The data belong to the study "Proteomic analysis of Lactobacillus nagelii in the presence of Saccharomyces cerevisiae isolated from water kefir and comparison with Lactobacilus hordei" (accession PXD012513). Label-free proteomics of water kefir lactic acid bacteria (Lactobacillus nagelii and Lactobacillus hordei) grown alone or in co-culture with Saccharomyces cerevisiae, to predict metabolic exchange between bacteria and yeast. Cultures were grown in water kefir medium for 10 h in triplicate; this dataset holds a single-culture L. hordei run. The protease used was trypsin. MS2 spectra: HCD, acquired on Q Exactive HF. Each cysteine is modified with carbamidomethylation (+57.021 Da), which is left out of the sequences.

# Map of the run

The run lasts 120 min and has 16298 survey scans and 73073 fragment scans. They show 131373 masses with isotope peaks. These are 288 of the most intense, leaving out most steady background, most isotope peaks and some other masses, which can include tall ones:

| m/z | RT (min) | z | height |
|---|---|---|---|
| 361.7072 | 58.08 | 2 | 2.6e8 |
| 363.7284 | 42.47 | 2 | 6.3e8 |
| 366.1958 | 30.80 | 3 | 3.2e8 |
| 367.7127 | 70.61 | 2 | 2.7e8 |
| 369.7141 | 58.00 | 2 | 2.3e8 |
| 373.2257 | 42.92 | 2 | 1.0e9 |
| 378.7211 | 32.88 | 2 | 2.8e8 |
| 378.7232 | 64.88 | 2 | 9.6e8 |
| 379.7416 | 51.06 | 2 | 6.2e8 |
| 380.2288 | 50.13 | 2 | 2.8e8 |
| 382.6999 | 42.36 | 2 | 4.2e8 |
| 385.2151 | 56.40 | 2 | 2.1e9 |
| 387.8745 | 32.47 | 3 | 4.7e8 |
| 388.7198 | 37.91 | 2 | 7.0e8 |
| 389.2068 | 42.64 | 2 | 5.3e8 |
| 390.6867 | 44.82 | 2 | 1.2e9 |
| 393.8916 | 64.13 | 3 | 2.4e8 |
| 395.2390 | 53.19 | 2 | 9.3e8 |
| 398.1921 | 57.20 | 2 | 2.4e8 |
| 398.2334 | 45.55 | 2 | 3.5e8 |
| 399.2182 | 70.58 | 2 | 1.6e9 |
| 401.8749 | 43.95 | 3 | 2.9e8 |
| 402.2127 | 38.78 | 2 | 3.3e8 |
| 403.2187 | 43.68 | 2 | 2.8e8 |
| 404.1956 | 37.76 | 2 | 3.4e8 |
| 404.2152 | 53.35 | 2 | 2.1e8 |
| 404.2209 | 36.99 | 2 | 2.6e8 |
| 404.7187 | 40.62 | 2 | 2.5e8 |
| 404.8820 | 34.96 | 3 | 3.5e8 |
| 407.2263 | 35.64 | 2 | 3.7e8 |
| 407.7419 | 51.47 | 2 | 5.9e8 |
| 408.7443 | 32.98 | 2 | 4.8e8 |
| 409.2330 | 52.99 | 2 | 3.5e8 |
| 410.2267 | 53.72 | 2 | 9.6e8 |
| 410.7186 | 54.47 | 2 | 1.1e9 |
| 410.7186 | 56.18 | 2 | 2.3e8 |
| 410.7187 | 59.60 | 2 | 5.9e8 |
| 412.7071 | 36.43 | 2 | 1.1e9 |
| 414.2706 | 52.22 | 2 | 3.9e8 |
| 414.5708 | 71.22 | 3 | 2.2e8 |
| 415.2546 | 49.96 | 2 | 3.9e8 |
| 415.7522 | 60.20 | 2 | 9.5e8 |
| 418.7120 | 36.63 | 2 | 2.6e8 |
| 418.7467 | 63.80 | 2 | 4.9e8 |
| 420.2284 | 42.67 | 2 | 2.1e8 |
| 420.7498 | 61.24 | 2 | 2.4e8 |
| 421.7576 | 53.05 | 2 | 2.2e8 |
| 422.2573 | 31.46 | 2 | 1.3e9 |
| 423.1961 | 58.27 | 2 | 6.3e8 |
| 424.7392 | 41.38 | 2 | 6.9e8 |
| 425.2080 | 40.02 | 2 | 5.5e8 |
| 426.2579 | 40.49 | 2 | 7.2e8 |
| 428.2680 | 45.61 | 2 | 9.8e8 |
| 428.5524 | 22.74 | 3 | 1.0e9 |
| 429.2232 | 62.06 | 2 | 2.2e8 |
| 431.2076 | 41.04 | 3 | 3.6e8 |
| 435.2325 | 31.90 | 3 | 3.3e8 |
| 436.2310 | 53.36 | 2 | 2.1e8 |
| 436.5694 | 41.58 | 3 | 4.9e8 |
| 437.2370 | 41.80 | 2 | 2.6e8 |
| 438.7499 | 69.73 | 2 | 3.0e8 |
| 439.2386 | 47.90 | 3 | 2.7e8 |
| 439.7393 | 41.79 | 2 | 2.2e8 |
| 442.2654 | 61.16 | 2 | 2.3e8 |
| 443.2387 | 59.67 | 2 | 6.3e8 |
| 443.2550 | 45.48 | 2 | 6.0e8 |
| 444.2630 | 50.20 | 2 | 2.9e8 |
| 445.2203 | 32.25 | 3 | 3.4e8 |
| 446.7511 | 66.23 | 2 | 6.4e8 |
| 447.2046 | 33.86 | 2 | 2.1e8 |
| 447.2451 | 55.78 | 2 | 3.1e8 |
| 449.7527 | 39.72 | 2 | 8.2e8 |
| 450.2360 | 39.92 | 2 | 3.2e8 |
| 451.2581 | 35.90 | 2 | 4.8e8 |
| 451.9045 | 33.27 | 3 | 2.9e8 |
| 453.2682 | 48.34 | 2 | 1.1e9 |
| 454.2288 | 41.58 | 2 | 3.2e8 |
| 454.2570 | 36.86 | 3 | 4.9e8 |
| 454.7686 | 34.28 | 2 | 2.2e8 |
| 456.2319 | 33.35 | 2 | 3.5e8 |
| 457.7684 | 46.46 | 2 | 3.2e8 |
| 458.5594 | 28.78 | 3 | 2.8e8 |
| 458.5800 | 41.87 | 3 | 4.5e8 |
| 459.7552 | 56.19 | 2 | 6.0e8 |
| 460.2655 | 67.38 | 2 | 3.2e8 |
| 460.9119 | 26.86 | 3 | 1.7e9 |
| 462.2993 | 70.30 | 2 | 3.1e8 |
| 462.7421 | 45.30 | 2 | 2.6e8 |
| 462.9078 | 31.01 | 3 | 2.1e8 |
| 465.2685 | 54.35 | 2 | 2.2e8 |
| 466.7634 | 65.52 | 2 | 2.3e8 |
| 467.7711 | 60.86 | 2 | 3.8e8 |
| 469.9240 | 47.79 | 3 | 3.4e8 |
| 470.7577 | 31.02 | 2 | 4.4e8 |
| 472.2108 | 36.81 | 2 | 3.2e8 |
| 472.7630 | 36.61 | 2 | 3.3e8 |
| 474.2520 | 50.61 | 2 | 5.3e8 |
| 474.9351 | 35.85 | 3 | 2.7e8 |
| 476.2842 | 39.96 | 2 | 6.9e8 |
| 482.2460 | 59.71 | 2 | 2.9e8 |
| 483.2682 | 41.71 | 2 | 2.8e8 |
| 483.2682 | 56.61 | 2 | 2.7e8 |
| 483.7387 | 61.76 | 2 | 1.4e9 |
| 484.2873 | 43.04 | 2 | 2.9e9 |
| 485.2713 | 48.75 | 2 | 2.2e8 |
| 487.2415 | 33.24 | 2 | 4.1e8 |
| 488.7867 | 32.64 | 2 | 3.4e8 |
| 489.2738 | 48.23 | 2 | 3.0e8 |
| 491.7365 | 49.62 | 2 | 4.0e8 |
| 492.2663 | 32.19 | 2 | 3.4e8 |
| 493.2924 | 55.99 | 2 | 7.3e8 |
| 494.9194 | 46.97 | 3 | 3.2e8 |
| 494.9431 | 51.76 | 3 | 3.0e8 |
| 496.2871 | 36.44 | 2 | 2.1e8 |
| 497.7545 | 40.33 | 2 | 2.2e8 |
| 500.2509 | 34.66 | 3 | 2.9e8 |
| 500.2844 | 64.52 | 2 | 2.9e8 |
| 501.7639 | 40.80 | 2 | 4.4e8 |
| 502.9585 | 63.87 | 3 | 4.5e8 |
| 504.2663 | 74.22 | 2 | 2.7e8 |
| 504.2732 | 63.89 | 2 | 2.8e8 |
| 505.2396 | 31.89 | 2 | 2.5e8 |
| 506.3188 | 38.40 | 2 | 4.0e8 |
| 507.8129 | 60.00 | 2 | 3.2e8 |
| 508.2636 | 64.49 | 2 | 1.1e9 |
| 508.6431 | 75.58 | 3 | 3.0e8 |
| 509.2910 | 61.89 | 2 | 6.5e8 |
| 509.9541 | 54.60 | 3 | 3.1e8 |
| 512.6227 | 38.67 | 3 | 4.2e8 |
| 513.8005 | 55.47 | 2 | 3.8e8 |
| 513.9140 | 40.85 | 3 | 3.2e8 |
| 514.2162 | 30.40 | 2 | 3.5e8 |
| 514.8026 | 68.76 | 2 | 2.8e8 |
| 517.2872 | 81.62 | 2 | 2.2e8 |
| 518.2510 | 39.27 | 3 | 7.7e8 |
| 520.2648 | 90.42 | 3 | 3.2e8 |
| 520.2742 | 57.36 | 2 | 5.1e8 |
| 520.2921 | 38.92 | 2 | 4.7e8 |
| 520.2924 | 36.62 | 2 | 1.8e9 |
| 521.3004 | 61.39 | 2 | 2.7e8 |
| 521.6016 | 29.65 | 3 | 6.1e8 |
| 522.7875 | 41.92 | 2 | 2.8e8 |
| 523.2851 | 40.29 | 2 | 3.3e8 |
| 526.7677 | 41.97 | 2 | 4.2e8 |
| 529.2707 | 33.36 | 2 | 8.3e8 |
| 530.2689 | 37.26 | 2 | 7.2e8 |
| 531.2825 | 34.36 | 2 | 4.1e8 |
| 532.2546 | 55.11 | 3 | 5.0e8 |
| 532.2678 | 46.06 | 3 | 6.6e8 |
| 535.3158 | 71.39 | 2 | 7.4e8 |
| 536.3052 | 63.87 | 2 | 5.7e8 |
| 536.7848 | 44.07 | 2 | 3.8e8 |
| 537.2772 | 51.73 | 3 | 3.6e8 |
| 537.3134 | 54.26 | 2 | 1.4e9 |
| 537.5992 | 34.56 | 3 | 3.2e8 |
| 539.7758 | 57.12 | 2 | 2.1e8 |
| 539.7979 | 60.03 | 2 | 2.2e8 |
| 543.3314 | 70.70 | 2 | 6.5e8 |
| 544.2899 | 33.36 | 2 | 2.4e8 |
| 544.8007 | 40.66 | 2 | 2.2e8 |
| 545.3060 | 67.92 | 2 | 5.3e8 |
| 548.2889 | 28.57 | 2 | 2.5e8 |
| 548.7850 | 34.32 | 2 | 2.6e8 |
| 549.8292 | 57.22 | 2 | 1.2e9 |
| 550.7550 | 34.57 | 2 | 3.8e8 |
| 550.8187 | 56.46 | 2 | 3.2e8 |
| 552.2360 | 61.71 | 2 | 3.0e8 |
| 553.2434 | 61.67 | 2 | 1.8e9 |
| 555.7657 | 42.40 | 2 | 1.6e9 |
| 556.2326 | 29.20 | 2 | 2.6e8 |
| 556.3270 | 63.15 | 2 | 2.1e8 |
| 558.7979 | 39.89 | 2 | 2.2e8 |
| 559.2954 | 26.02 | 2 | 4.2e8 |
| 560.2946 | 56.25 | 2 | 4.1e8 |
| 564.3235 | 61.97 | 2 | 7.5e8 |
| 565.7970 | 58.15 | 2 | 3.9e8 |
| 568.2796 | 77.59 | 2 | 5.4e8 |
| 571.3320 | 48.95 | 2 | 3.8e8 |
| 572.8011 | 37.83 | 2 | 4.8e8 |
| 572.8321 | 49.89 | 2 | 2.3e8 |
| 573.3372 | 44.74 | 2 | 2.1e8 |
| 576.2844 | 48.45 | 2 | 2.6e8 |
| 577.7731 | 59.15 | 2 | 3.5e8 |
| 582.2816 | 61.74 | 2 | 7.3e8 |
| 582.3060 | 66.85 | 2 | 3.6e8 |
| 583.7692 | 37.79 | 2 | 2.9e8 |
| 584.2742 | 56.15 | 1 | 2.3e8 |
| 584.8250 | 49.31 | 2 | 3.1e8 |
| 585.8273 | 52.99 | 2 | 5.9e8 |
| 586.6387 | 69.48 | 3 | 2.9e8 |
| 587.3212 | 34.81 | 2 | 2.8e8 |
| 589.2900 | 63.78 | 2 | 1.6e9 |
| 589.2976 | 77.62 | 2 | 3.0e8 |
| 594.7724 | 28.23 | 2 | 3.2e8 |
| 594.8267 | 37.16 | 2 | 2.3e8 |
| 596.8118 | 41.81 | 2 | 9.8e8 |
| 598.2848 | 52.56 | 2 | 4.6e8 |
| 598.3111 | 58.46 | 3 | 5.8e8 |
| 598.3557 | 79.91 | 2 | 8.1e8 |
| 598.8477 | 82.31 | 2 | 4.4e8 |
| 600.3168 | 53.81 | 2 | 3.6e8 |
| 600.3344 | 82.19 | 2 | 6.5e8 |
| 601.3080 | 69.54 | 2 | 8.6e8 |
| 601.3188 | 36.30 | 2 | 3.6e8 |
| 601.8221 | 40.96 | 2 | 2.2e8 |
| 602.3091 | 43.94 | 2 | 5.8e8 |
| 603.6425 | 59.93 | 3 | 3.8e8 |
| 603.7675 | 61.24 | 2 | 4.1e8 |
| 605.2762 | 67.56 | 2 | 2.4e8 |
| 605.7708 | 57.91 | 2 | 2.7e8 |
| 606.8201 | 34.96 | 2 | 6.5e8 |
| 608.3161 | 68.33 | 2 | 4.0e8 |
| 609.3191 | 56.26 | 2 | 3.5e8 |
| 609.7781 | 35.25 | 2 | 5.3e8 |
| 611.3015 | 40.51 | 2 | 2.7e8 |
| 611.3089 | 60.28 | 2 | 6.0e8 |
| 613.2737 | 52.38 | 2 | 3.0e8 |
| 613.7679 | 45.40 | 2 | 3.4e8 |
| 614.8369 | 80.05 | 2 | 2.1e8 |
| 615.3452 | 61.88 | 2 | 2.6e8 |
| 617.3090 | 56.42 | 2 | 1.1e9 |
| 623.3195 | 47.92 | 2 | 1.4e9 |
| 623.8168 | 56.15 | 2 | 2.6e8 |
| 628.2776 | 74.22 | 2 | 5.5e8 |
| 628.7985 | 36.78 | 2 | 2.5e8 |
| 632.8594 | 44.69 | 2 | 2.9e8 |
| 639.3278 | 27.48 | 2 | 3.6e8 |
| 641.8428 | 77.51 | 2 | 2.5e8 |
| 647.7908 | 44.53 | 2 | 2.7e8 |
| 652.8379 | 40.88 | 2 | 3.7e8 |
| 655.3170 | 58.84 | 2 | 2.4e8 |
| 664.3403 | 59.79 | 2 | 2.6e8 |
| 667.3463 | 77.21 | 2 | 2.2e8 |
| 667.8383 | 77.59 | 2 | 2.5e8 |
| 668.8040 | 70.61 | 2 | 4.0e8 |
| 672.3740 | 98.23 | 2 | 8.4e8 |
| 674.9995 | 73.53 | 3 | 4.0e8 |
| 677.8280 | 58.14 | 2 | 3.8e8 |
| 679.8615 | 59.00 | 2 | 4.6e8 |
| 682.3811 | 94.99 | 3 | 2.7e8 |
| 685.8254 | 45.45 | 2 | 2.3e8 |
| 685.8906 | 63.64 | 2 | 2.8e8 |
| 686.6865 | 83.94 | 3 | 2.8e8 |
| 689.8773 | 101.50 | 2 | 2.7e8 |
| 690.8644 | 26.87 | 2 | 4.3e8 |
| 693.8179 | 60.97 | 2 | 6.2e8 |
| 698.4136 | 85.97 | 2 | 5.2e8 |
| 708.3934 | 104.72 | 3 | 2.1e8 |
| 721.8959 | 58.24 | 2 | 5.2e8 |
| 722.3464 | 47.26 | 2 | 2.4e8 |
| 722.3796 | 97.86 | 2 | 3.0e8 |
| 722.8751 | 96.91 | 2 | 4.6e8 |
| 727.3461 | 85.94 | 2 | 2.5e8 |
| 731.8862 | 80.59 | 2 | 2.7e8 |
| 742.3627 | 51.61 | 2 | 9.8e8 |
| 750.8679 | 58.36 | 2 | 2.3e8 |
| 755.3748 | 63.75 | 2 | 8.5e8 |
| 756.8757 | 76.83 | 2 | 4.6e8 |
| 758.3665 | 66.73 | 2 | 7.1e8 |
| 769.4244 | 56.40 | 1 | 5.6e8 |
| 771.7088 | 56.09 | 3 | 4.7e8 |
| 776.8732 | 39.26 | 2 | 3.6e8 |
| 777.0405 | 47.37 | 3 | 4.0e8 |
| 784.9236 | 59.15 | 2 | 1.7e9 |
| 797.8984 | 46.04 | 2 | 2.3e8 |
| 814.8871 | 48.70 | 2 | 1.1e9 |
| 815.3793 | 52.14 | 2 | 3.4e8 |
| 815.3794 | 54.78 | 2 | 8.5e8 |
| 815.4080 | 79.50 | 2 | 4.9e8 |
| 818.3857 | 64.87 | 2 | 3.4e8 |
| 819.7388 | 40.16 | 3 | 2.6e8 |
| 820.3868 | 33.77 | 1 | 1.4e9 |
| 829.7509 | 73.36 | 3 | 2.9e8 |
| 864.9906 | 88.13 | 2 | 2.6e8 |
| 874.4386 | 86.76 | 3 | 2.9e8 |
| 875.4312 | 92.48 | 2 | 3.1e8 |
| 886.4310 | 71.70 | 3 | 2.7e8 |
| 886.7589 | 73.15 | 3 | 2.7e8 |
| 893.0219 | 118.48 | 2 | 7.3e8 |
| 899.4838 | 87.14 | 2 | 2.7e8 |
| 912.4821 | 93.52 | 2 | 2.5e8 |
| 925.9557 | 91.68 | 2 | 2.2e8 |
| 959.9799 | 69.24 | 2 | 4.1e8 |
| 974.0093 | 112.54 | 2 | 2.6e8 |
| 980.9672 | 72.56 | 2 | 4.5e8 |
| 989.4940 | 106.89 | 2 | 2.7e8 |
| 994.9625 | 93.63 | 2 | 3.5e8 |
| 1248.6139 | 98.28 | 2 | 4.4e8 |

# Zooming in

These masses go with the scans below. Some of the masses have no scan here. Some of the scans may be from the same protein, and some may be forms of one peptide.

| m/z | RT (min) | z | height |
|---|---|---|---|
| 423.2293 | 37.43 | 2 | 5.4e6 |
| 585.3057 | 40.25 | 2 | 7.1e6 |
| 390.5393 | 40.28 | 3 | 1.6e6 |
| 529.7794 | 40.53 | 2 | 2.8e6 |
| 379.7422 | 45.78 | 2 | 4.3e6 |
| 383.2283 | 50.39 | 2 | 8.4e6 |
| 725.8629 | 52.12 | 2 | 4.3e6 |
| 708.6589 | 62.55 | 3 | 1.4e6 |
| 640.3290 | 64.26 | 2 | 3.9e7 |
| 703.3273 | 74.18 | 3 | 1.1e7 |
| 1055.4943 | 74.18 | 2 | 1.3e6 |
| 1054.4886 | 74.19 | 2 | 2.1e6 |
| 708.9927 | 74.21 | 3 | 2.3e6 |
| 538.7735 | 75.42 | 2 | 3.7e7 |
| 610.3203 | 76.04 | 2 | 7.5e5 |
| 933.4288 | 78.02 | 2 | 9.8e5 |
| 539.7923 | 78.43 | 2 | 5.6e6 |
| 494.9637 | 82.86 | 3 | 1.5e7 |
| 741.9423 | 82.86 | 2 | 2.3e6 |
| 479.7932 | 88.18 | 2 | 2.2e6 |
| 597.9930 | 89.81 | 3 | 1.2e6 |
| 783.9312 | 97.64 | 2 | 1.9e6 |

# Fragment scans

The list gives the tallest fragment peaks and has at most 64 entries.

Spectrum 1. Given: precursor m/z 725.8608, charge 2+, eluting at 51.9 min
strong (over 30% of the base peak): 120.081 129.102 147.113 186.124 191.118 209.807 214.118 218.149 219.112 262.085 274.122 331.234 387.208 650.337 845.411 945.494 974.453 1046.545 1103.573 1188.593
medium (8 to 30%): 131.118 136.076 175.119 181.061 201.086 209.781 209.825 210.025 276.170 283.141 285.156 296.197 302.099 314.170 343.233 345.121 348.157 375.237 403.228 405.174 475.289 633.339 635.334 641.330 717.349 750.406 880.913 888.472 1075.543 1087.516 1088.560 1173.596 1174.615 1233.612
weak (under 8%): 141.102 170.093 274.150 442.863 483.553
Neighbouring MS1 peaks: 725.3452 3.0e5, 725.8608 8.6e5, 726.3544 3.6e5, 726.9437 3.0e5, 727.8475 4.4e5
First choice: FAEGTGSNNEILAK
Confidence in the match: firm, 99%
From: Amino acid ABC transporter substrate-binding protein (BSQ49_01945, A0A3Q8CB63, Liquorilactobacillus hordei)
Fragment annotation: 120.081 Imm-F | 129.102 y1-H2O | 147.113 y1 | 191.118 a2 | 218.149 y2 | 219.112 b2 | 331.234 y3 | 348.157 b3 | 405.174 b4 | 717.349 parent-NH3(2+) | 888.472 y8 | 945.494 y9 | 1046.545 y10 | 1103.573 y11

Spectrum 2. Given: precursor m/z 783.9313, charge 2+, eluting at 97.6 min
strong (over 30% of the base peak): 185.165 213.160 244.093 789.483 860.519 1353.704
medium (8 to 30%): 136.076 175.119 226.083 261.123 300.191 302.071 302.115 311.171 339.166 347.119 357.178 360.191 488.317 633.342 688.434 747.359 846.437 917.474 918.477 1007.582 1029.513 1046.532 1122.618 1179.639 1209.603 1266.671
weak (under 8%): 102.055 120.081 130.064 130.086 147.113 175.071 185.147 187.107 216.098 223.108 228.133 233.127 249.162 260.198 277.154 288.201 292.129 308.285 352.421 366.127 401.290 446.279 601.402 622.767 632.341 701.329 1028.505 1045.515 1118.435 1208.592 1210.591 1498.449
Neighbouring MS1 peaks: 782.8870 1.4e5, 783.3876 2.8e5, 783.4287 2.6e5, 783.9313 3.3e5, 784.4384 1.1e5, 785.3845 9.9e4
First choice: IVSSGDFATSLSLIR with an M+1 precursor
Confidence in the match: firm, 99%
From: Amino acid ABC transporter substrate-binding protein (BSQ49_01945, A0A3Q8CB63, Liquorilactobacillus hordei)
Fragment annotation: 120.081 Imm-F | 175.071 internal-SS | 175.119 y1 | 185.165 a2 | 187.107 internal-VS | 213.160 b2 | 288.201 y2 | 300.191 b3 | 347.119 internal-SSGD | 401.290 y3 | 488.317 y4 | 601.402 y5 | 688.434 y6 | 789.483 y7 | 860.519 y8 | 1007.582 y9 | 1122.618 y10 | 1179.639 y11 | 1266.671 y12 | 1353.704 y13

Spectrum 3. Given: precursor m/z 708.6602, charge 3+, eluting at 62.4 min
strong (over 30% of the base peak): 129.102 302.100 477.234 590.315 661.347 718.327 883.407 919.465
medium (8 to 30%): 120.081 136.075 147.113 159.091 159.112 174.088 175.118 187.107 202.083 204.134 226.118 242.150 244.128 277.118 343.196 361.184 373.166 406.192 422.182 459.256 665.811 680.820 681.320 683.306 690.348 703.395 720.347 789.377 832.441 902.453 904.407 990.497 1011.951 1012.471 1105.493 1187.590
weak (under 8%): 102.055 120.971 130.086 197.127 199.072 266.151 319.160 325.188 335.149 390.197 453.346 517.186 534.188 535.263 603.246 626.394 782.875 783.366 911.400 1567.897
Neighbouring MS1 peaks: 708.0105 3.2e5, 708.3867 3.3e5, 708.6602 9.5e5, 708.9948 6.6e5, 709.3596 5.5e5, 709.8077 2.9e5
First choice: DKVPSM(ox)SDEEASELLASDGK
Confidence in the match: firm, 99%
From: Arsenate reductase (BSQ49_06990, A0A3Q8CDH4, Liquorilactobacillus hordei)
Fragment annotation: 102.055 Imm-E | 129.102 y1-H2O | 130.086 y1-NH3 | 147.113 y1 | 187.107 y2-NH3 | 204.134 y2 | 226.118 b2-H2O | 244.128 b2 | 319.160 y3 | 325.188 b3-H2O | 343.196 b3 | 406.192 y4 | 477.234 y5 | 534.188 internal-PSM(ox)SD | 590.315 y6 | 603.246 b11(2+) | 703.395 y7 | 832.441 y8 | 902.453 y9-NH3 | 919.465 y9 | 990.497 y10

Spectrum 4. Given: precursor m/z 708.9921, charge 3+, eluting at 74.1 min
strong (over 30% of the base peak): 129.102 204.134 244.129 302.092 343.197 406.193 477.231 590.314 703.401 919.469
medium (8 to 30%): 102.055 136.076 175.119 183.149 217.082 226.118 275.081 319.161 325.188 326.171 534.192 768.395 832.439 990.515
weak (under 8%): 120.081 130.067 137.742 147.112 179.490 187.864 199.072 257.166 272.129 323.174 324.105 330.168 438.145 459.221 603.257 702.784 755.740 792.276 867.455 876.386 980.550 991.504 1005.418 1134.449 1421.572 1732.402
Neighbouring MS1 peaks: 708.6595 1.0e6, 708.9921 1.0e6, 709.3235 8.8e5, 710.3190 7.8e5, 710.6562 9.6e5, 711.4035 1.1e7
First choice: DKVPSM(ox)SDEEASELLASDGK with an M+1 precursor
Confidence in the match: firm, 99%
From: Arsenate reductase (BSQ49_06990, A0A3Q8CDH4, Liquorilactobacillus hordei)
Fragment annotation: 102.055 Imm-E | 129.102 y1-H2O | 147.112 y1 | 199.072 internal-SE-H2O | 204.134 y2 | 217.082 internal-SE | 226.118 b2-H2O | 244.129 b2 | 319.161 y3 | 325.188 b3-H2O | 326.171 b3-NH3 | 330.168 internal-SEL | 343.197 b3 | 406.193 y4 | 459.221 y5-H2O | 477.231 y5 | 590.314 y6 | 603.257 b11(2+) | 702.784 b13-NH3(2+) | 703.401 y7 | 832.439 y8 | 876.386 b8 | 919.469 y9 | 990.515 y10 | 1005.418 b9 | 1134.449 b10 | 1421.572 b13

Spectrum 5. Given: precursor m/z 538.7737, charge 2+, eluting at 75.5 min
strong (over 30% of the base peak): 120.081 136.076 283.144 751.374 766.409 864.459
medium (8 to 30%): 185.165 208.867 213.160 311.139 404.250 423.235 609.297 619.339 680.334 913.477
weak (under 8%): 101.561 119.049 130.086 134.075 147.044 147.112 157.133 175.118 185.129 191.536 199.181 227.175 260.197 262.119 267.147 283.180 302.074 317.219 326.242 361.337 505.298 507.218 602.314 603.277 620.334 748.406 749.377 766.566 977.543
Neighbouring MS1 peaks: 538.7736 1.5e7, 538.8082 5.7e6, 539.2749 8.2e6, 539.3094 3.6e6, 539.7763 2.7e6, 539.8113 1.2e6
First choice: YFFNTSGIK
Confidence in the match: firm, 99%
From: Arsenate reductase (BSQ49_06990, A0A3Q8CDH4, Liquorilactobacillus hordei)
Fragment annotation: 120.081 Imm-F | 130.086 y1-NH3 | 136.076 Imm-Y | 147.112 y1 | 260.197 y2 | 262.119 internal-FN | 283.144 a2 | 311.139 b2 | 317.219 y3 | 404.250 y4 | 505.298 y5 | 602.314 y6-NH3 | 619.339 y6 | 748.406 y7-H2O | 749.377 y7-NH3 | 766.409 y7 | 913.477 y8
Further peaks fit a co-eluting peptide: VLLAAADTFR/2 at m/z 538.81, with 175.118 y1 | 213.160 b2 | 326.242 b3 | 423.235 y3 | 609.297 y5 | 680.334 y6 | 751.374 y7 | 864.459 y8 | 977.543 y9

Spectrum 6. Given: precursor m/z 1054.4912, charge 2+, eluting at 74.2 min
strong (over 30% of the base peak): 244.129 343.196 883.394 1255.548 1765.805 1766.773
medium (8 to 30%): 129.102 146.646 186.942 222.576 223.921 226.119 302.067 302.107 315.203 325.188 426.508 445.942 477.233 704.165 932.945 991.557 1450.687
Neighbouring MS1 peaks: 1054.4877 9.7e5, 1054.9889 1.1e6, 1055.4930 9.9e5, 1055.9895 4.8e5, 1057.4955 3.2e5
Against scan 3, this peptide measures about 15.99 Da lighter. Recurring here: that scan's b2, b3 and y5.
First choice: DKVPSMSDEEASELLASDGK
Confidence in the match: tentative, 60%
Lower-ranked matches: anything else [tentative, 40%]
From: Arsenate reductase (BSQ49_06990, A0A3Q8CDH4, Liquorilactobacillus hordei), if the peptide is right
Fragment annotation: 129.102 y1-H2O | 226.119 b2-H2O | 244.129 b2 | 315.203 a3 | 325.188 b3-H2O | 343.196 b3 | 477.233 y5 | 883.394 y17(2+) | 932.945 y18(2+) | 1765.805 y17

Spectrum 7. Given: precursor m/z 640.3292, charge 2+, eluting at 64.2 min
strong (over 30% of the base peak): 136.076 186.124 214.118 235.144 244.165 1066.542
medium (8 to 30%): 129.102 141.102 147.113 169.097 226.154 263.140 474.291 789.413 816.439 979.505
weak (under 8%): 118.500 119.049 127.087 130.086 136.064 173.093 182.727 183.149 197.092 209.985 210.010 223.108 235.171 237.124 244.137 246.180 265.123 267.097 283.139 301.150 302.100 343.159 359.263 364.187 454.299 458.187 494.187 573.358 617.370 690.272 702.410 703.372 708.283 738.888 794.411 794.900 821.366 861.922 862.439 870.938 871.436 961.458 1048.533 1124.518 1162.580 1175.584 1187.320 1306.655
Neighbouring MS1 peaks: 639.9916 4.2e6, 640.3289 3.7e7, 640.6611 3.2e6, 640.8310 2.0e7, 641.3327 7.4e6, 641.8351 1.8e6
First choice: NVSYNEVDIVK
Confidence in the match: firm, 99%
From: Arsenate reductase (BSQ49_06990, A0A3Q8CDH4, Liquorilactobacillus hordei)
Fragment annotation: 129.102 y1-H2O | 130.086 y1-NH3 | 136.076 Imm-Y | 147.113 y1 | 186.124 a2 | 197.092 b2-NH3 | 214.118 b2 | 246.180 y2 | 283.139 b3-H2O | 301.150 b3 | 343.159 internal-NEV | 359.263 y3 | 458.187 internal-NEVD | 474.291 y4 | 494.187 internal-SYNE | 573.358 y5 | 690.272 b6-NH3 | 702.410 y6 | 816.439 y7 | 979.505 y8 | 1048.533 y9-H2O | 1066.542 y9

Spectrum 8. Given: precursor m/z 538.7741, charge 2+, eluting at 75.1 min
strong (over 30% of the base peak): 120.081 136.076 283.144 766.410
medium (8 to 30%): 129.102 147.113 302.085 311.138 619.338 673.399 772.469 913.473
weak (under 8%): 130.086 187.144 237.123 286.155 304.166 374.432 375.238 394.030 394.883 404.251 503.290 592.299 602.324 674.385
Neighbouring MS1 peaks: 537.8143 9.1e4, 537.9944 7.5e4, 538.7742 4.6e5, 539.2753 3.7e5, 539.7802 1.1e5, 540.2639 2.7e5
The same precursor as scan 5 and at about the same time. The peaks in common include that scan's b2, y1, y4, y6, y7 and y8.
First choice: YFFNTSGIK
Confidence in the match: firm, 99%
From: Arsenate reductase (BSQ49_06990, A0A3Q8CDH4, Liquorilactobacillus hordei)
Fragment annotation: 120.081 Imm-F | 129.102 y1-H2O | 130.086 y1-NH3 | 136.076 Imm-Y | 147.113 y1 | 283.144 a2 | 311.138 b2 | 404.251 y4 | 602.324 y6-NH3 | 619.338 y6 | 766.410 y7 | 913.473 y8

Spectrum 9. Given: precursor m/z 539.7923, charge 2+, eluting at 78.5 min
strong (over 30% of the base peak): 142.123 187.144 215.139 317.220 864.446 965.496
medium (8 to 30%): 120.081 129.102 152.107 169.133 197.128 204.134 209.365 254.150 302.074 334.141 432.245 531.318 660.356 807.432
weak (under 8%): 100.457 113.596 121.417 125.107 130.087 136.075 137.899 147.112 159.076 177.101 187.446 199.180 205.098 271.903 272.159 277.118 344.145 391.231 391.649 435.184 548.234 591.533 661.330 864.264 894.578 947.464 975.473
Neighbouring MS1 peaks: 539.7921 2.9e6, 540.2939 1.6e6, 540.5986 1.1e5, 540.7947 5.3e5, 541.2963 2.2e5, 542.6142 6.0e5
First choice: LTGFEVDLGK
Confidence in the match: firm, 99%
From: Amino acid ABC transporter substrate-binding protein (BSQ49_01945, A0A3Q8CB63, Liquorilactobacillus hordei)
Fragment annotation: 120.081 Imm-F | 129.102 y1-H2O | 130.087 y1-NH3 | 147.112 y1 | 159.076 internal-TG | 177.101 internal-GF-CO | 187.144 a2 | 197.128 b2-H2O | 204.134 y2 | 205.098 internal-GF | 215.139 b2 | 254.150 b3-H2O | 272.159 b3 | 277.118 internal-FE | 317.220 y3 | 334.141 internal-GFE | 344.145 internal-EVD | 432.245 y4 | 435.184 internal-TGFE | 531.318 y5 | 660.356 y6 | 807.432 y7 | 864.446 y8 | 965.496 y9

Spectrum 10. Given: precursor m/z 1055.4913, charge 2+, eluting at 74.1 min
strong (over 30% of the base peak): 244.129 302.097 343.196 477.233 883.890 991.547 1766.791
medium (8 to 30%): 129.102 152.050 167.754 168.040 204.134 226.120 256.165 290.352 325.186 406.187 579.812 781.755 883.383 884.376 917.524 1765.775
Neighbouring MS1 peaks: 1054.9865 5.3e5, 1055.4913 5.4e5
First choice: DKVPSMSDEEASELLASDGK with an M+2 precursor
Confidence in the match: good, 90%
From: Arsenate reductase (BSQ49_06990, A0A3Q8CDH4, Liquorilactobacillus hordei)
Fragment annotation: 129.102 y1-H2O | 204.134 y2 | 226.120 b2-H2O | 244.129 b2 | 325.186 b3-H2O | 343.196 b3 | 406.187 y4 | 477.233 y5 | 883.383 y17(2+) | 883.890 y17(2+) M+1 | 1765.775 y17 | 1766.791 y17 M+1

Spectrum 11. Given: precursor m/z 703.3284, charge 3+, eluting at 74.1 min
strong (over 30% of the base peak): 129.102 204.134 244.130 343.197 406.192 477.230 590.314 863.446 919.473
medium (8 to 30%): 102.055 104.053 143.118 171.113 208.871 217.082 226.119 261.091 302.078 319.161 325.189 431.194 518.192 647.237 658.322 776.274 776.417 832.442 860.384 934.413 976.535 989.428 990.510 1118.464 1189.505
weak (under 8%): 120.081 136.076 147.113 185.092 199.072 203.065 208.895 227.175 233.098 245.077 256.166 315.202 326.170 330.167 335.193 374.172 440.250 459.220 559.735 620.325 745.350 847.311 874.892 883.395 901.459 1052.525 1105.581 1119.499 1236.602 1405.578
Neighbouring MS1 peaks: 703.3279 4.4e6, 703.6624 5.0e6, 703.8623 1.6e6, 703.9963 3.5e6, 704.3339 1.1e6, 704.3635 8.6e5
Compared with scan 3, this peptide measures about 16.00 Da lighter. The peaks in common include scan 3's y2, y3, y4, y5, y6, y8, y9 and y10.
First choice: DKVPSMSDEEASELLASDGK
Confidence in the match: firm, 99%
From: Arsenate reductase (BSQ49_06990, A0A3Q8CDH4, Liquorilactobacillus hordei)
Fragment annotation: 102.055 Imm-E | 104.053 Imm-M | 129.102 y1-H2O | 147.113 y1 | 185.092 internal-PS | 199.072 internal-SE-H2O | 203.065 internal-SD | 204.134 y2 | 217.082 internal-SE | 226.119 b2-H2O | 227.175 internal-LL | 244.130 b2 | 245.077 internal-DE | 315.202 a3 | 319.161 y3 | 325.189 b3-H2O | 326.170 b3-NH3 | 330.167 internal-SEL | 343.197 b3 | 406.192 y4 | 440.250 b4 | 459.220 y5-H2O | 477.230 y5 | 518.192 internal-PSMSD | 559.735 b10(2+) | 590.314 y6 | 647.237 internal-PSMSDE | 658.322 b6 | 745.350 b7 | 832.442 y8 | 860.384 b8 | 883.395 y17(2+) | 901.459 y9-H2O | 919.473 y9 | 989.428 b9 | 990.510 y10 | 1118.464 b10 | 1189.505 b11 | 1405.578 b13
Further peaks fit a co-eluting peptide: AVMELSGVADVTSK/2 at m/z 703.86, with 171.113 b2 | 335.193 y3 | 431.194 b4 | 620.325 y6 | 776.417 y8 | 863.446 y9 | 976.535 y10

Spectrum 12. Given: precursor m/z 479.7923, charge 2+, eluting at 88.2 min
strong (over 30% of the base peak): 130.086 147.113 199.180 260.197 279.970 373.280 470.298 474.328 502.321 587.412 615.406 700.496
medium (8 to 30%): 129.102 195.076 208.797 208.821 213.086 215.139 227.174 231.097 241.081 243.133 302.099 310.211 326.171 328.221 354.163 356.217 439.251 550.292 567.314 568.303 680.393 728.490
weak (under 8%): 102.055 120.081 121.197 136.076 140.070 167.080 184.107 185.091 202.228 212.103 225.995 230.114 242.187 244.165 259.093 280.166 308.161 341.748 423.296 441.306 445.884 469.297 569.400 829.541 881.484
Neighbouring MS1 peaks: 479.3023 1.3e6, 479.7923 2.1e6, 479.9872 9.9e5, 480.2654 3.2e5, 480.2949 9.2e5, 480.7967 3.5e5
First choice: EELLTLIK
Confidence in the match: firm, 99%
From: Arsenate reductase (BSQ49_06990, A0A3Q8CDH4, Liquorilactobacillus hordei)
Fragment annotation: 102.055 a1 | 129.102 y1-H2O | 130.086 y1-NH3 | 147.113 y1 | 199.180 internal-LL-CO | 215.139 internal-LT | 227.174 internal-LL | 231.097 a2 | 241.081 b2-H2O | 242.187 y2-H2O | 243.133 internal-EL | 259.093 b2 | 260.197 y2 | 310.211 internal-LLT-H2O | 328.221 internal-LLT | 341.748 y6-H2O(2+) | 354.163 b3-H2O | 356.217 internal-ELL | 373.280 y3 | 441.306 internal-LLTL | 474.328 y4 | 568.303 b5-H2O | 569.400 y5-H2O | 587.412 y5 | 700.496 y6 | 829.541 y7

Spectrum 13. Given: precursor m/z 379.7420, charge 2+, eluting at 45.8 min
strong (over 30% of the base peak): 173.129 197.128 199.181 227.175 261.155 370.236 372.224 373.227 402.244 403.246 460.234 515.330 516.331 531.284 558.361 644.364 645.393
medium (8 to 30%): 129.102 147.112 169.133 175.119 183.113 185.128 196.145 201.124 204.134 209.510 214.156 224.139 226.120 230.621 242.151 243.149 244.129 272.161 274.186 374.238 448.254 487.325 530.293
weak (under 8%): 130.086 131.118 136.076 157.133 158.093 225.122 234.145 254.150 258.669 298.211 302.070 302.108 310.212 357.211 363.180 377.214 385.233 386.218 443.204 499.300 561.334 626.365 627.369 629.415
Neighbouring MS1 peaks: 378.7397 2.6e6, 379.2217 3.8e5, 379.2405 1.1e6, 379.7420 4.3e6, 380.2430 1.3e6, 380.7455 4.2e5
First choice: ISALLNK
Confidence in the match: firm, 99%
From: Amino acid ABC transporter substrate-binding protein (BSQ49_01945, A0A3Q8CB63, Liquorilactobacillus hordei)
Fragment annotation: 129.102 y1-H2O | 130.086 y1-NH3 | 147.112 y1 | 173.129 a2 | 183.113 b2-H2O | 201.124 b2 | 244.129 y2-NH3 | 254.150 b3-H2O | 261.155 y2 | 272.161 b3 | 298.211 internal-ALL | 357.211 y3-NH3 | 374.238 y3 | 487.325 y4 | 558.361 y5 | 645.393 y6

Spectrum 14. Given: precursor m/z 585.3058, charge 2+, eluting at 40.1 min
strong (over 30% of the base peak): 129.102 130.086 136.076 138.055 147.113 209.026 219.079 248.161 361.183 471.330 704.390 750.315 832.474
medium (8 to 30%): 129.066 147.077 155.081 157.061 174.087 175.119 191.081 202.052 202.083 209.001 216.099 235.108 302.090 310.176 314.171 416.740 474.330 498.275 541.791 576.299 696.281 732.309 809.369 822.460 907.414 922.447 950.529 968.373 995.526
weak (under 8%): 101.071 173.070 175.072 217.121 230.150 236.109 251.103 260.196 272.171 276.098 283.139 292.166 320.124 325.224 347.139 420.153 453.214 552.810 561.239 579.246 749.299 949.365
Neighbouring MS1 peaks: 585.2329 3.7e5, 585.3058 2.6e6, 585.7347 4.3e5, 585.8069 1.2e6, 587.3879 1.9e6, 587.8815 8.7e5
First choice: SSYKDDLITK
Confidence in the match: firm, 99%
From: Amino acid ABC transporter substrate-binding protein (BSQ49_01945, A0A3Q8CB63, Liquorilactobacillus hordei)
Fragment annotation: 129.102 y1-H2O | 130.086 y1-NH3 | 136.076 Imm-Y | 147.077 a2 | 147.113 y1 | 157.061 b2-H2O | 175.072 b2 | 230.150 y2-H2O | 248.161 y2 | 251.103 internal-SY | 292.166 internal-YK | 320.124 b3-H2O | 416.740 y7(2+) | 453.214 b8-NH3(2+) | 474.330 y4 | 498.275 y8(2+) | 541.791 y9(2+) | 576.299 parent-H2O(2+) | 696.281 b6 | 704.390 y6 | 809.369 b7 | 832.474 y7 | 922.447 b8 | 995.526 y8

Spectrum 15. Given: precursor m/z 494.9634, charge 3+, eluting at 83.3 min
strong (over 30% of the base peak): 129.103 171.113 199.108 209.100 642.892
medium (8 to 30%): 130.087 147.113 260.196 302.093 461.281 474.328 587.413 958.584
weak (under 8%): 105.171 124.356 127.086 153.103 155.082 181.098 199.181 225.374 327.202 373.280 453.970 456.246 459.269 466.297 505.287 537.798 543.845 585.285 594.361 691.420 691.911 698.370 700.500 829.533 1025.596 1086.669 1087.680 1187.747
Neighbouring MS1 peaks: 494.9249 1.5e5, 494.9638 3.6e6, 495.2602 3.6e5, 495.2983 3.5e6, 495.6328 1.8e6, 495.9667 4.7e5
Against scan 12, this peptide measures about 524.30 Da heavier. Recurring here: scan 12's y1, y2, y3, y4, y5, y6 and y7.
First choice: TPPTKEELLTLIK
Confidence in the match: firm, 99%
From: Arsenate reductase (BSQ49_06990, A0A3Q8CDH4, Liquorilactobacillus hordei)
Fragment annotation: 129.103 y1-H2O | 130.087 y1-NH3 | 147.113 y1 | 171.113 a2 | 181.098 b2-H2O | 199.108 b2 | 260.196 y2 | 327.202 internal-PTK | 373.280 y3 | 456.246 internal-PTKE | 461.281 y12(3+) | 474.328 y4 | 505.287 b9(2+) | 543.845 y9(2+) | 585.285 internal-PTKEE | 587.413 y5 | 594.361 y10(2+) | 642.892 y11(2+) | 691.420 y12(2+) | 698.370 internal-PTKEEL | 700.500 y6 | 829.533 y7 | 958.584 y8 | 1086.669 y9 | 1087.680 y9 M+1

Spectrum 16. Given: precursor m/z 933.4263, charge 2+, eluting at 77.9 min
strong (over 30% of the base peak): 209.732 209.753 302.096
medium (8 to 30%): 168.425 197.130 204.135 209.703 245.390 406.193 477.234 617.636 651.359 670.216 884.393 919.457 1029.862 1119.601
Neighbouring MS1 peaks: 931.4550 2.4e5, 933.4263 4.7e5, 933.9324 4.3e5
First choice: VPSMSDEEASELLASDGK with an M+1 precursor
Confidence in the match: good, 90%
From: Arsenate reductase (BSQ49_06990, A0A3Q8CDH4, Liquorilactobacillus hordei)
Fragment annotation: 197.130 b2 | 204.135 y2 | 406.193 y4 | 477.234 y5 | 919.457 y9

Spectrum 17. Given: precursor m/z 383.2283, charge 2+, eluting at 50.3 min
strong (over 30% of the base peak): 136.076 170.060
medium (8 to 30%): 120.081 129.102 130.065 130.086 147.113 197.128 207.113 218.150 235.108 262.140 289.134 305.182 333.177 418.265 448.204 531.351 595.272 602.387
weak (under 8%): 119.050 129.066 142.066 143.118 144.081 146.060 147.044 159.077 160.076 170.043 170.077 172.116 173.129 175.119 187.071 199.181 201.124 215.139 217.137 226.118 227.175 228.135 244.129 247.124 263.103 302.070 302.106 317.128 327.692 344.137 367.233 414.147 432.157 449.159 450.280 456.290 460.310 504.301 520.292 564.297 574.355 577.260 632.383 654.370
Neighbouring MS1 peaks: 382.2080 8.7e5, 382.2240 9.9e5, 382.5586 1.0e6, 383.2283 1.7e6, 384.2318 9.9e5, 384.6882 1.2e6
First choice: YALISAK
Confidence in the match: firm, 99%
From: Amino acid ABC transporter substrate-binding protein (BSQ49_01945, A0A3Q8CB63, Liquorilactobacillus hordei)
Fragment annotation: 129.102 y1-H2O | 130.086 y1-NH3 | 136.076 Imm-Y | 147.113 y1 | 201.124 y2-NH3 | 207.113 a2 | 218.150 y2 | 235.108 b2 | 305.182 y3 | 418.265 y4 | 531.351 y5 | 602.387 y6

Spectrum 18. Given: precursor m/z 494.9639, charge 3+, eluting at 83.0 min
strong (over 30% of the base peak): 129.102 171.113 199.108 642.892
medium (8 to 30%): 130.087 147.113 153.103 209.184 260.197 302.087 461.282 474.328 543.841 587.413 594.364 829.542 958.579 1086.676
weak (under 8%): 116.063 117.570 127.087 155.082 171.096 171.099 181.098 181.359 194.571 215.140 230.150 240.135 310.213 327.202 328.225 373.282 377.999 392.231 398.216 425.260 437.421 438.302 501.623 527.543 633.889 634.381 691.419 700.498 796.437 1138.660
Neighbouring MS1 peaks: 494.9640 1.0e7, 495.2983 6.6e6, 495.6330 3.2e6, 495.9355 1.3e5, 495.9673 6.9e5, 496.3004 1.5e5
Same precursor as scan 15 and at about the same time. The peaks in common include that scan's y7, y8, y9, y9(2+), y10(2+), y11(2+), y12(2+) and y12(3+).
First choice: TPPTKEELLTLIK
Confidence in the match: firm, 99%
From: Arsenate reductase (BSQ49_06990, A0A3Q8CDH4, Liquorilactobacillus hordei)
Fragment annotation: 129.102 y1-H2O | 130.087 y1-NH3 | 147.113 y1 | 171.113 a2 | 181.098 b2-H2O | 199.108 b2 | 215.140 internal-LT | 230.150 internal-TK | 260.197 y2 | 310.213 internal-LLT-H2O | 327.202 internal-PTK | 328.225 internal-LLT | 373.282 y3 | 461.282 y12(3+) | 474.328 y4 | 543.841 y9(2+) | 587.413 y5 | 594.364 y10(2+) | 633.889 y11-H2O(2+) | 634.381 y11-NH3(2+) | 642.892 y11(2+) | 691.419 y12(2+) | 700.498 y6 | 829.542 y7 | 958.579 y8 | 1086.676 y9

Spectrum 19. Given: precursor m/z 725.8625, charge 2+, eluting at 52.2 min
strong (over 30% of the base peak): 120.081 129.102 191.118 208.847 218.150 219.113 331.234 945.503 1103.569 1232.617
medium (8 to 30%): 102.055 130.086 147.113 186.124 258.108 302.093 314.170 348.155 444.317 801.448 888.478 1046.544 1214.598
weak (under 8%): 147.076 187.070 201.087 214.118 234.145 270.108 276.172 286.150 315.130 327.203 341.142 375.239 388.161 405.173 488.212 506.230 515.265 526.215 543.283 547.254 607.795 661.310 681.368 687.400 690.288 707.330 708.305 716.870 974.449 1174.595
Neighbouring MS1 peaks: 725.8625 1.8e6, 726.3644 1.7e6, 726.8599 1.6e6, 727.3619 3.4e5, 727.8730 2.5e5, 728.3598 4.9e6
Same precursor as scan 1 and at about the same time. The peaks in common include that scan's b4, y1, y2, y3, y8, y9, y10 and y11.
First choice: FAEGTGSNNEILAK
Confidence in the match: firm, 99%
From: Amino acid ABC transporter substrate-binding protein (BSQ49_01945, A0A3Q8CB63, Liquorilactobacillus hordei)
Fragment annotation: 102.055 Imm-E | 120.081 Imm-F | 129.102 y1-H2O | 130.086 y1-NH3 | 147.113 y1 | 187.070 internal-EG | 191.118 a2 | 201.087 internal-AE | 218.150 y2 | 219.113 b2 | 258.108 internal-AEG | 331.234 y3 | 348.155 b3 | 405.173 b4 | 444.317 y4 | 488.212 b5-H2O | 506.230 b5 | 515.265 y10-NH3(2+) | 543.283 y11-H2O(2+) | 687.400 y6 | 801.448 y7 | 888.478 y8 | 945.503 y9 | 1046.544 y10 | 1103.569 y11 | 1214.598 y12-H2O | 1232.617 y12

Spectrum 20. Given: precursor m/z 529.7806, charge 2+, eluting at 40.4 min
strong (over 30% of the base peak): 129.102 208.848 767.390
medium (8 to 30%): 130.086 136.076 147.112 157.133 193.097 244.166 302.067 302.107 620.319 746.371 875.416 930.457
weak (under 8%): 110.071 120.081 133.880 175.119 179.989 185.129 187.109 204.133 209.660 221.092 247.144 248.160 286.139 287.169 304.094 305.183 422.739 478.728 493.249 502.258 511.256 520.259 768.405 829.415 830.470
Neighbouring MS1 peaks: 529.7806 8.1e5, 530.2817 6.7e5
First choice: KYFGSDITK
Confidence in the match: good, 90%
From: Amino acid ABC transporter substrate-binding protein (BSQ49_01945, A0A3Q8CB63, Liquorilactobacillus hordei)
Fragment annotation: 120.081 Imm-F | 129.102 y1-H2O | 130.086 y1-NH3 | 136.076 Imm-Y | 147.112 y1 | 248.160 y2 | 620.319 y6 | 767.390 y7 | 930.457 y8

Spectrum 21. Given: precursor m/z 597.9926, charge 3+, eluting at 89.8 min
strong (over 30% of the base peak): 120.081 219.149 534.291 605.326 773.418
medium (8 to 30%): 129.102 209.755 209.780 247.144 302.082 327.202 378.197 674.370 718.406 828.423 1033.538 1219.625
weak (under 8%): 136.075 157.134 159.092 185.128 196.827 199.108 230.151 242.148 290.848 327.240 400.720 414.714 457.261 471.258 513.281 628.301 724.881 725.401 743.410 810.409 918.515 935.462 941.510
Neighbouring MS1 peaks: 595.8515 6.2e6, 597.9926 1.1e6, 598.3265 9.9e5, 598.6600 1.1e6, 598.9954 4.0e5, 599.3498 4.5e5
First choice: FVPTKWDSLIAGVGSSK
Confidence in the match: firm, 99%
From: Amino acid ABC transporter substrate-binding protein (BSQ49_01945, A0A3Q8CB63, Liquorilactobacillus hordei)
Fragment annotation: 120.081 Imm-F | 129.102 y1-H2O | 157.134 internal-IA-CO | 159.092 Imm-W | 185.128 internal-IA | 199.108 internal-PT | 219.149 a2 | 230.151 internal-TK | 242.148 internal-IAG | 247.144 b2 | 327.202 internal-PTK | 378.197 y4 | 513.281 internal-PTKW | 534.291 y6 | 605.326 y7 | 674.370 y13(2+) | 718.406 y8 | 724.881 y14(2+) | 773.418 y15(2+) | 918.515 y10 | 1033.538 y11 | 1219.625 y12

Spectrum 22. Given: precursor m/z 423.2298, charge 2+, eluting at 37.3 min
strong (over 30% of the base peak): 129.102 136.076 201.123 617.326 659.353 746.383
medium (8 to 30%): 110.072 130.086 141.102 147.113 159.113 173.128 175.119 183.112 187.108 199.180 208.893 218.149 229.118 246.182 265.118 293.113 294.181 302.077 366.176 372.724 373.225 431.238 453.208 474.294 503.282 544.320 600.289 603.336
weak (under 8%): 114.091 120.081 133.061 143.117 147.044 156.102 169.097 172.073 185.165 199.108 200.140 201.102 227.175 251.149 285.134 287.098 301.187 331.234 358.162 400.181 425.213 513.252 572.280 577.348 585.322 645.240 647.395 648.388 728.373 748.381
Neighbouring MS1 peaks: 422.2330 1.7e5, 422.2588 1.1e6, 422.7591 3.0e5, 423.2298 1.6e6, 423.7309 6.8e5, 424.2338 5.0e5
First choice: VSDLHFK
Confidence in the match: firm, 99%
From: Amino acid ABC transporter substrate-binding protein (BSQ49_01945, A0A3Q8CB63, Liquorilactobacillus hordei)
Fragment annotation: 110.072 Imm-H | 120.081 Imm-F | 129.102 y1-H2O | 130.086 y1-NH3 | 147.113 y1 | 159.113 a2 | 169.097 b2-H2O | 187.108 b2 | 294.181 y2 | 366.176 internal-DLH | 431.238 y3 | 453.208 internal-SDLH | 544.320 y4 | 659.353 y5 | 728.373 y6-H2O | 746.383 y6

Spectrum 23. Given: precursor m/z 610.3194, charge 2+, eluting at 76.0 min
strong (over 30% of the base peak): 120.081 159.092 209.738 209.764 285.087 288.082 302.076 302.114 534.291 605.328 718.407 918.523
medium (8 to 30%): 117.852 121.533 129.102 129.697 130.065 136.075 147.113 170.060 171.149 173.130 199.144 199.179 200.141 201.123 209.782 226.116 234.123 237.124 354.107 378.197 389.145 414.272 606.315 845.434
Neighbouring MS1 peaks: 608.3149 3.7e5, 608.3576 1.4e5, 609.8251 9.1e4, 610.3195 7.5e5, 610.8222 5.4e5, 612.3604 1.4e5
Relative to scan 21, the neutral mass is about 572.33 Da lighter. Shared peaks include that scan's y4, y6, y7, y8 and y10.
First choice: WDSLIAGVGSSK
Confidence in the match: firm, 99%
From: Amino acid ABC transporter substrate-binding protein (BSQ49_01945, A0A3Q8CB63, Liquorilactobacillus hordei)
Fragment annotation: 129.102 y1-H2O | 147.113 y1 | 159.092 Imm-W | 302.114 b2 | 378.197 y4 | 389.145 b3 | 534.291 y6 | 605.328 y7 | 718.407 y8 | 918.523 y10

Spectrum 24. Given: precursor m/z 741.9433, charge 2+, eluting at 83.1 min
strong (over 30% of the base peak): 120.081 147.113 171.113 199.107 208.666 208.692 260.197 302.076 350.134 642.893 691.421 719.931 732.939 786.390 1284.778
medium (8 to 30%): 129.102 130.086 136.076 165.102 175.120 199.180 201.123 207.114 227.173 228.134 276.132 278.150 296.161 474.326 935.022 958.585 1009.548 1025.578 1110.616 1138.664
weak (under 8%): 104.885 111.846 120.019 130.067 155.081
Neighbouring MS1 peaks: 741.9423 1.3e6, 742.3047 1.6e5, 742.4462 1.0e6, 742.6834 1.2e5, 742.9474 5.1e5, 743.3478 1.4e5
Same neutral mass as scan 18, at another charge and at about the same time. The peaks in common include that scan's b2, y1, y2, y4, y8, y11(2+) and y12(2+).
First choice: TPPTKEELLTLIK
Confidence in the match: firm, 99%
From: Arsenate reductase (BSQ49_06990, A0A3Q8CDH4, Liquorilactobacillus hordei)
Fragment annotation: 129.102 y1-H2O | 130.086 y1-NH3 | 147.113 y1 | 171.113 a2 | 199.107 b2 | 199.180 internal-LL-CO | 227.173 internal-LL | 260.197 y2 | 278.150 b3-H2O | 296.161 b3 | 474.326 y4 | 642.893 y11(2+) | 691.421 y12(2+) | 732.939 parent-H2O(2+) | 958.585 y8 | 1009.548 b9 | 1110.616 b10 | 1284.778 y11

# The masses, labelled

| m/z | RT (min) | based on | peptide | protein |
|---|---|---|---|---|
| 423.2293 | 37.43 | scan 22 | VSDLHFK | Amino acid ABC transporter substrate-binding protein (A0A3Q8CB63) |
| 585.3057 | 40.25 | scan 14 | SSYKDDLITK | Amino acid ABC transporter substrate-binding protein (A0A3Q8CB63) |
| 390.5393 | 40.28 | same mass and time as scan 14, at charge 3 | SSYKDDLITK | Amino acid ABC transporter substrate-binding protein (A0A3Q8CB63) |
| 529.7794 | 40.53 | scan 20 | KYFGSDITK | Amino acid ABC transporter substrate-binding protein (A0A3Q8CB63) |
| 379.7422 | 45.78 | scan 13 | ISALLNK | Amino acid ABC transporter substrate-binding protein (A0A3Q8CB63) |
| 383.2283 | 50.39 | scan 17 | YALISAK | Amino acid ABC transporter substrate-binding protein (A0A3Q8CB63) |
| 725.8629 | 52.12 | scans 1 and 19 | FAEGTGSNNEILAK | Amino acid ABC transporter substrate-binding protein (A0A3Q8CB63) |
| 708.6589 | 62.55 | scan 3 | DKVPSM(ox)SDEEASELLASDGK | Arsenate reductase (A0A3Q8CDH4) |
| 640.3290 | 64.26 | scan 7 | NVSYNEVDIVK | Arsenate reductase (A0A3Q8CDH4) |
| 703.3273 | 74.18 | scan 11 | DKVPSMSDEEASELLASDGK | Arsenate reductase (A0A3Q8CDH4) |
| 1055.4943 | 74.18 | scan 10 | DKVPSMSDEEASELLASDGK with an M+2 precursor | Arsenate reductase (A0A3Q8CDH4) |
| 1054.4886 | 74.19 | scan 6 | DKVPSMSDEEASELLASDGK (uncertain) | Arsenate reductase (A0A3Q8CDH4), if the peptide is right |
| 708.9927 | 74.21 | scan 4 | DKVPSM(ox)SDEEASELLASDGK with an M+1 precursor | Arsenate reductase (A0A3Q8CDH4) |
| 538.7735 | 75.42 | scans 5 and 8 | YFFNTSGIK | Arsenate reductase (A0A3Q8CDH4) |
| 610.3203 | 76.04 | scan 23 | WDSLIAGVGSSK | Amino acid ABC transporter substrate-binding protein (A0A3Q8CB63) |
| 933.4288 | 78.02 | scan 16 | VPSMSDEEASELLASDGK with an M+1 precursor | Arsenate reductase (A0A3Q8CDH4) |
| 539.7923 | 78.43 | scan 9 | LTGFEVDLGK | Amino acid ABC transporter substrate-binding protein (A0A3Q8CB63) |
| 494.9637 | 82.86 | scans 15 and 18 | TPPTKEELLTLIK | Arsenate reductase (A0A3Q8CDH4) |
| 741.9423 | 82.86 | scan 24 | TPPTKEELLTLIK | Arsenate reductase (A0A3Q8CDH4) |
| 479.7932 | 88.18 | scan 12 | EELLTLIK | Arsenate reductase (A0A3Q8CDH4) |
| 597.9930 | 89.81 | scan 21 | FVPTKWDSLIAGVGSSK | Amino acid ABC transporter substrate-binding protein (A0A3Q8CB63) |
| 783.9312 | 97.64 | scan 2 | IVSSGDFATSLSLIR with an M+1 precursor | Amino acid ABC transporter substrate-binding protein (A0A3Q8CB63) |

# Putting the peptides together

- Scans 1, 2, 9, 13, 14, 17, 19, 20, 21, 22 and 23: 10 peptides of Amino acid ABC transporter substrate-binding protein (BSQ49_01945, A0A3Q8CB63, Liquorilactobacillus hordei). These scans cover residues 34-43, 65-74, 86-102, 131-137, 152-165, 171-185, 208-214, 225-231 and 259-267 of its 269 residues.
- Scans 3, 4, 5, 7, 8, 10, 11, 12, 15, 16, 18 and 24: 6 peptides of Arsenate reductase (BSQ49_06990, A0A3Q8CDH4, Liquorilactobacillus hordei). These scans cover residues 24-47, 55-63 and 71-90 of its 117 residues. Scan 6 may belong here too.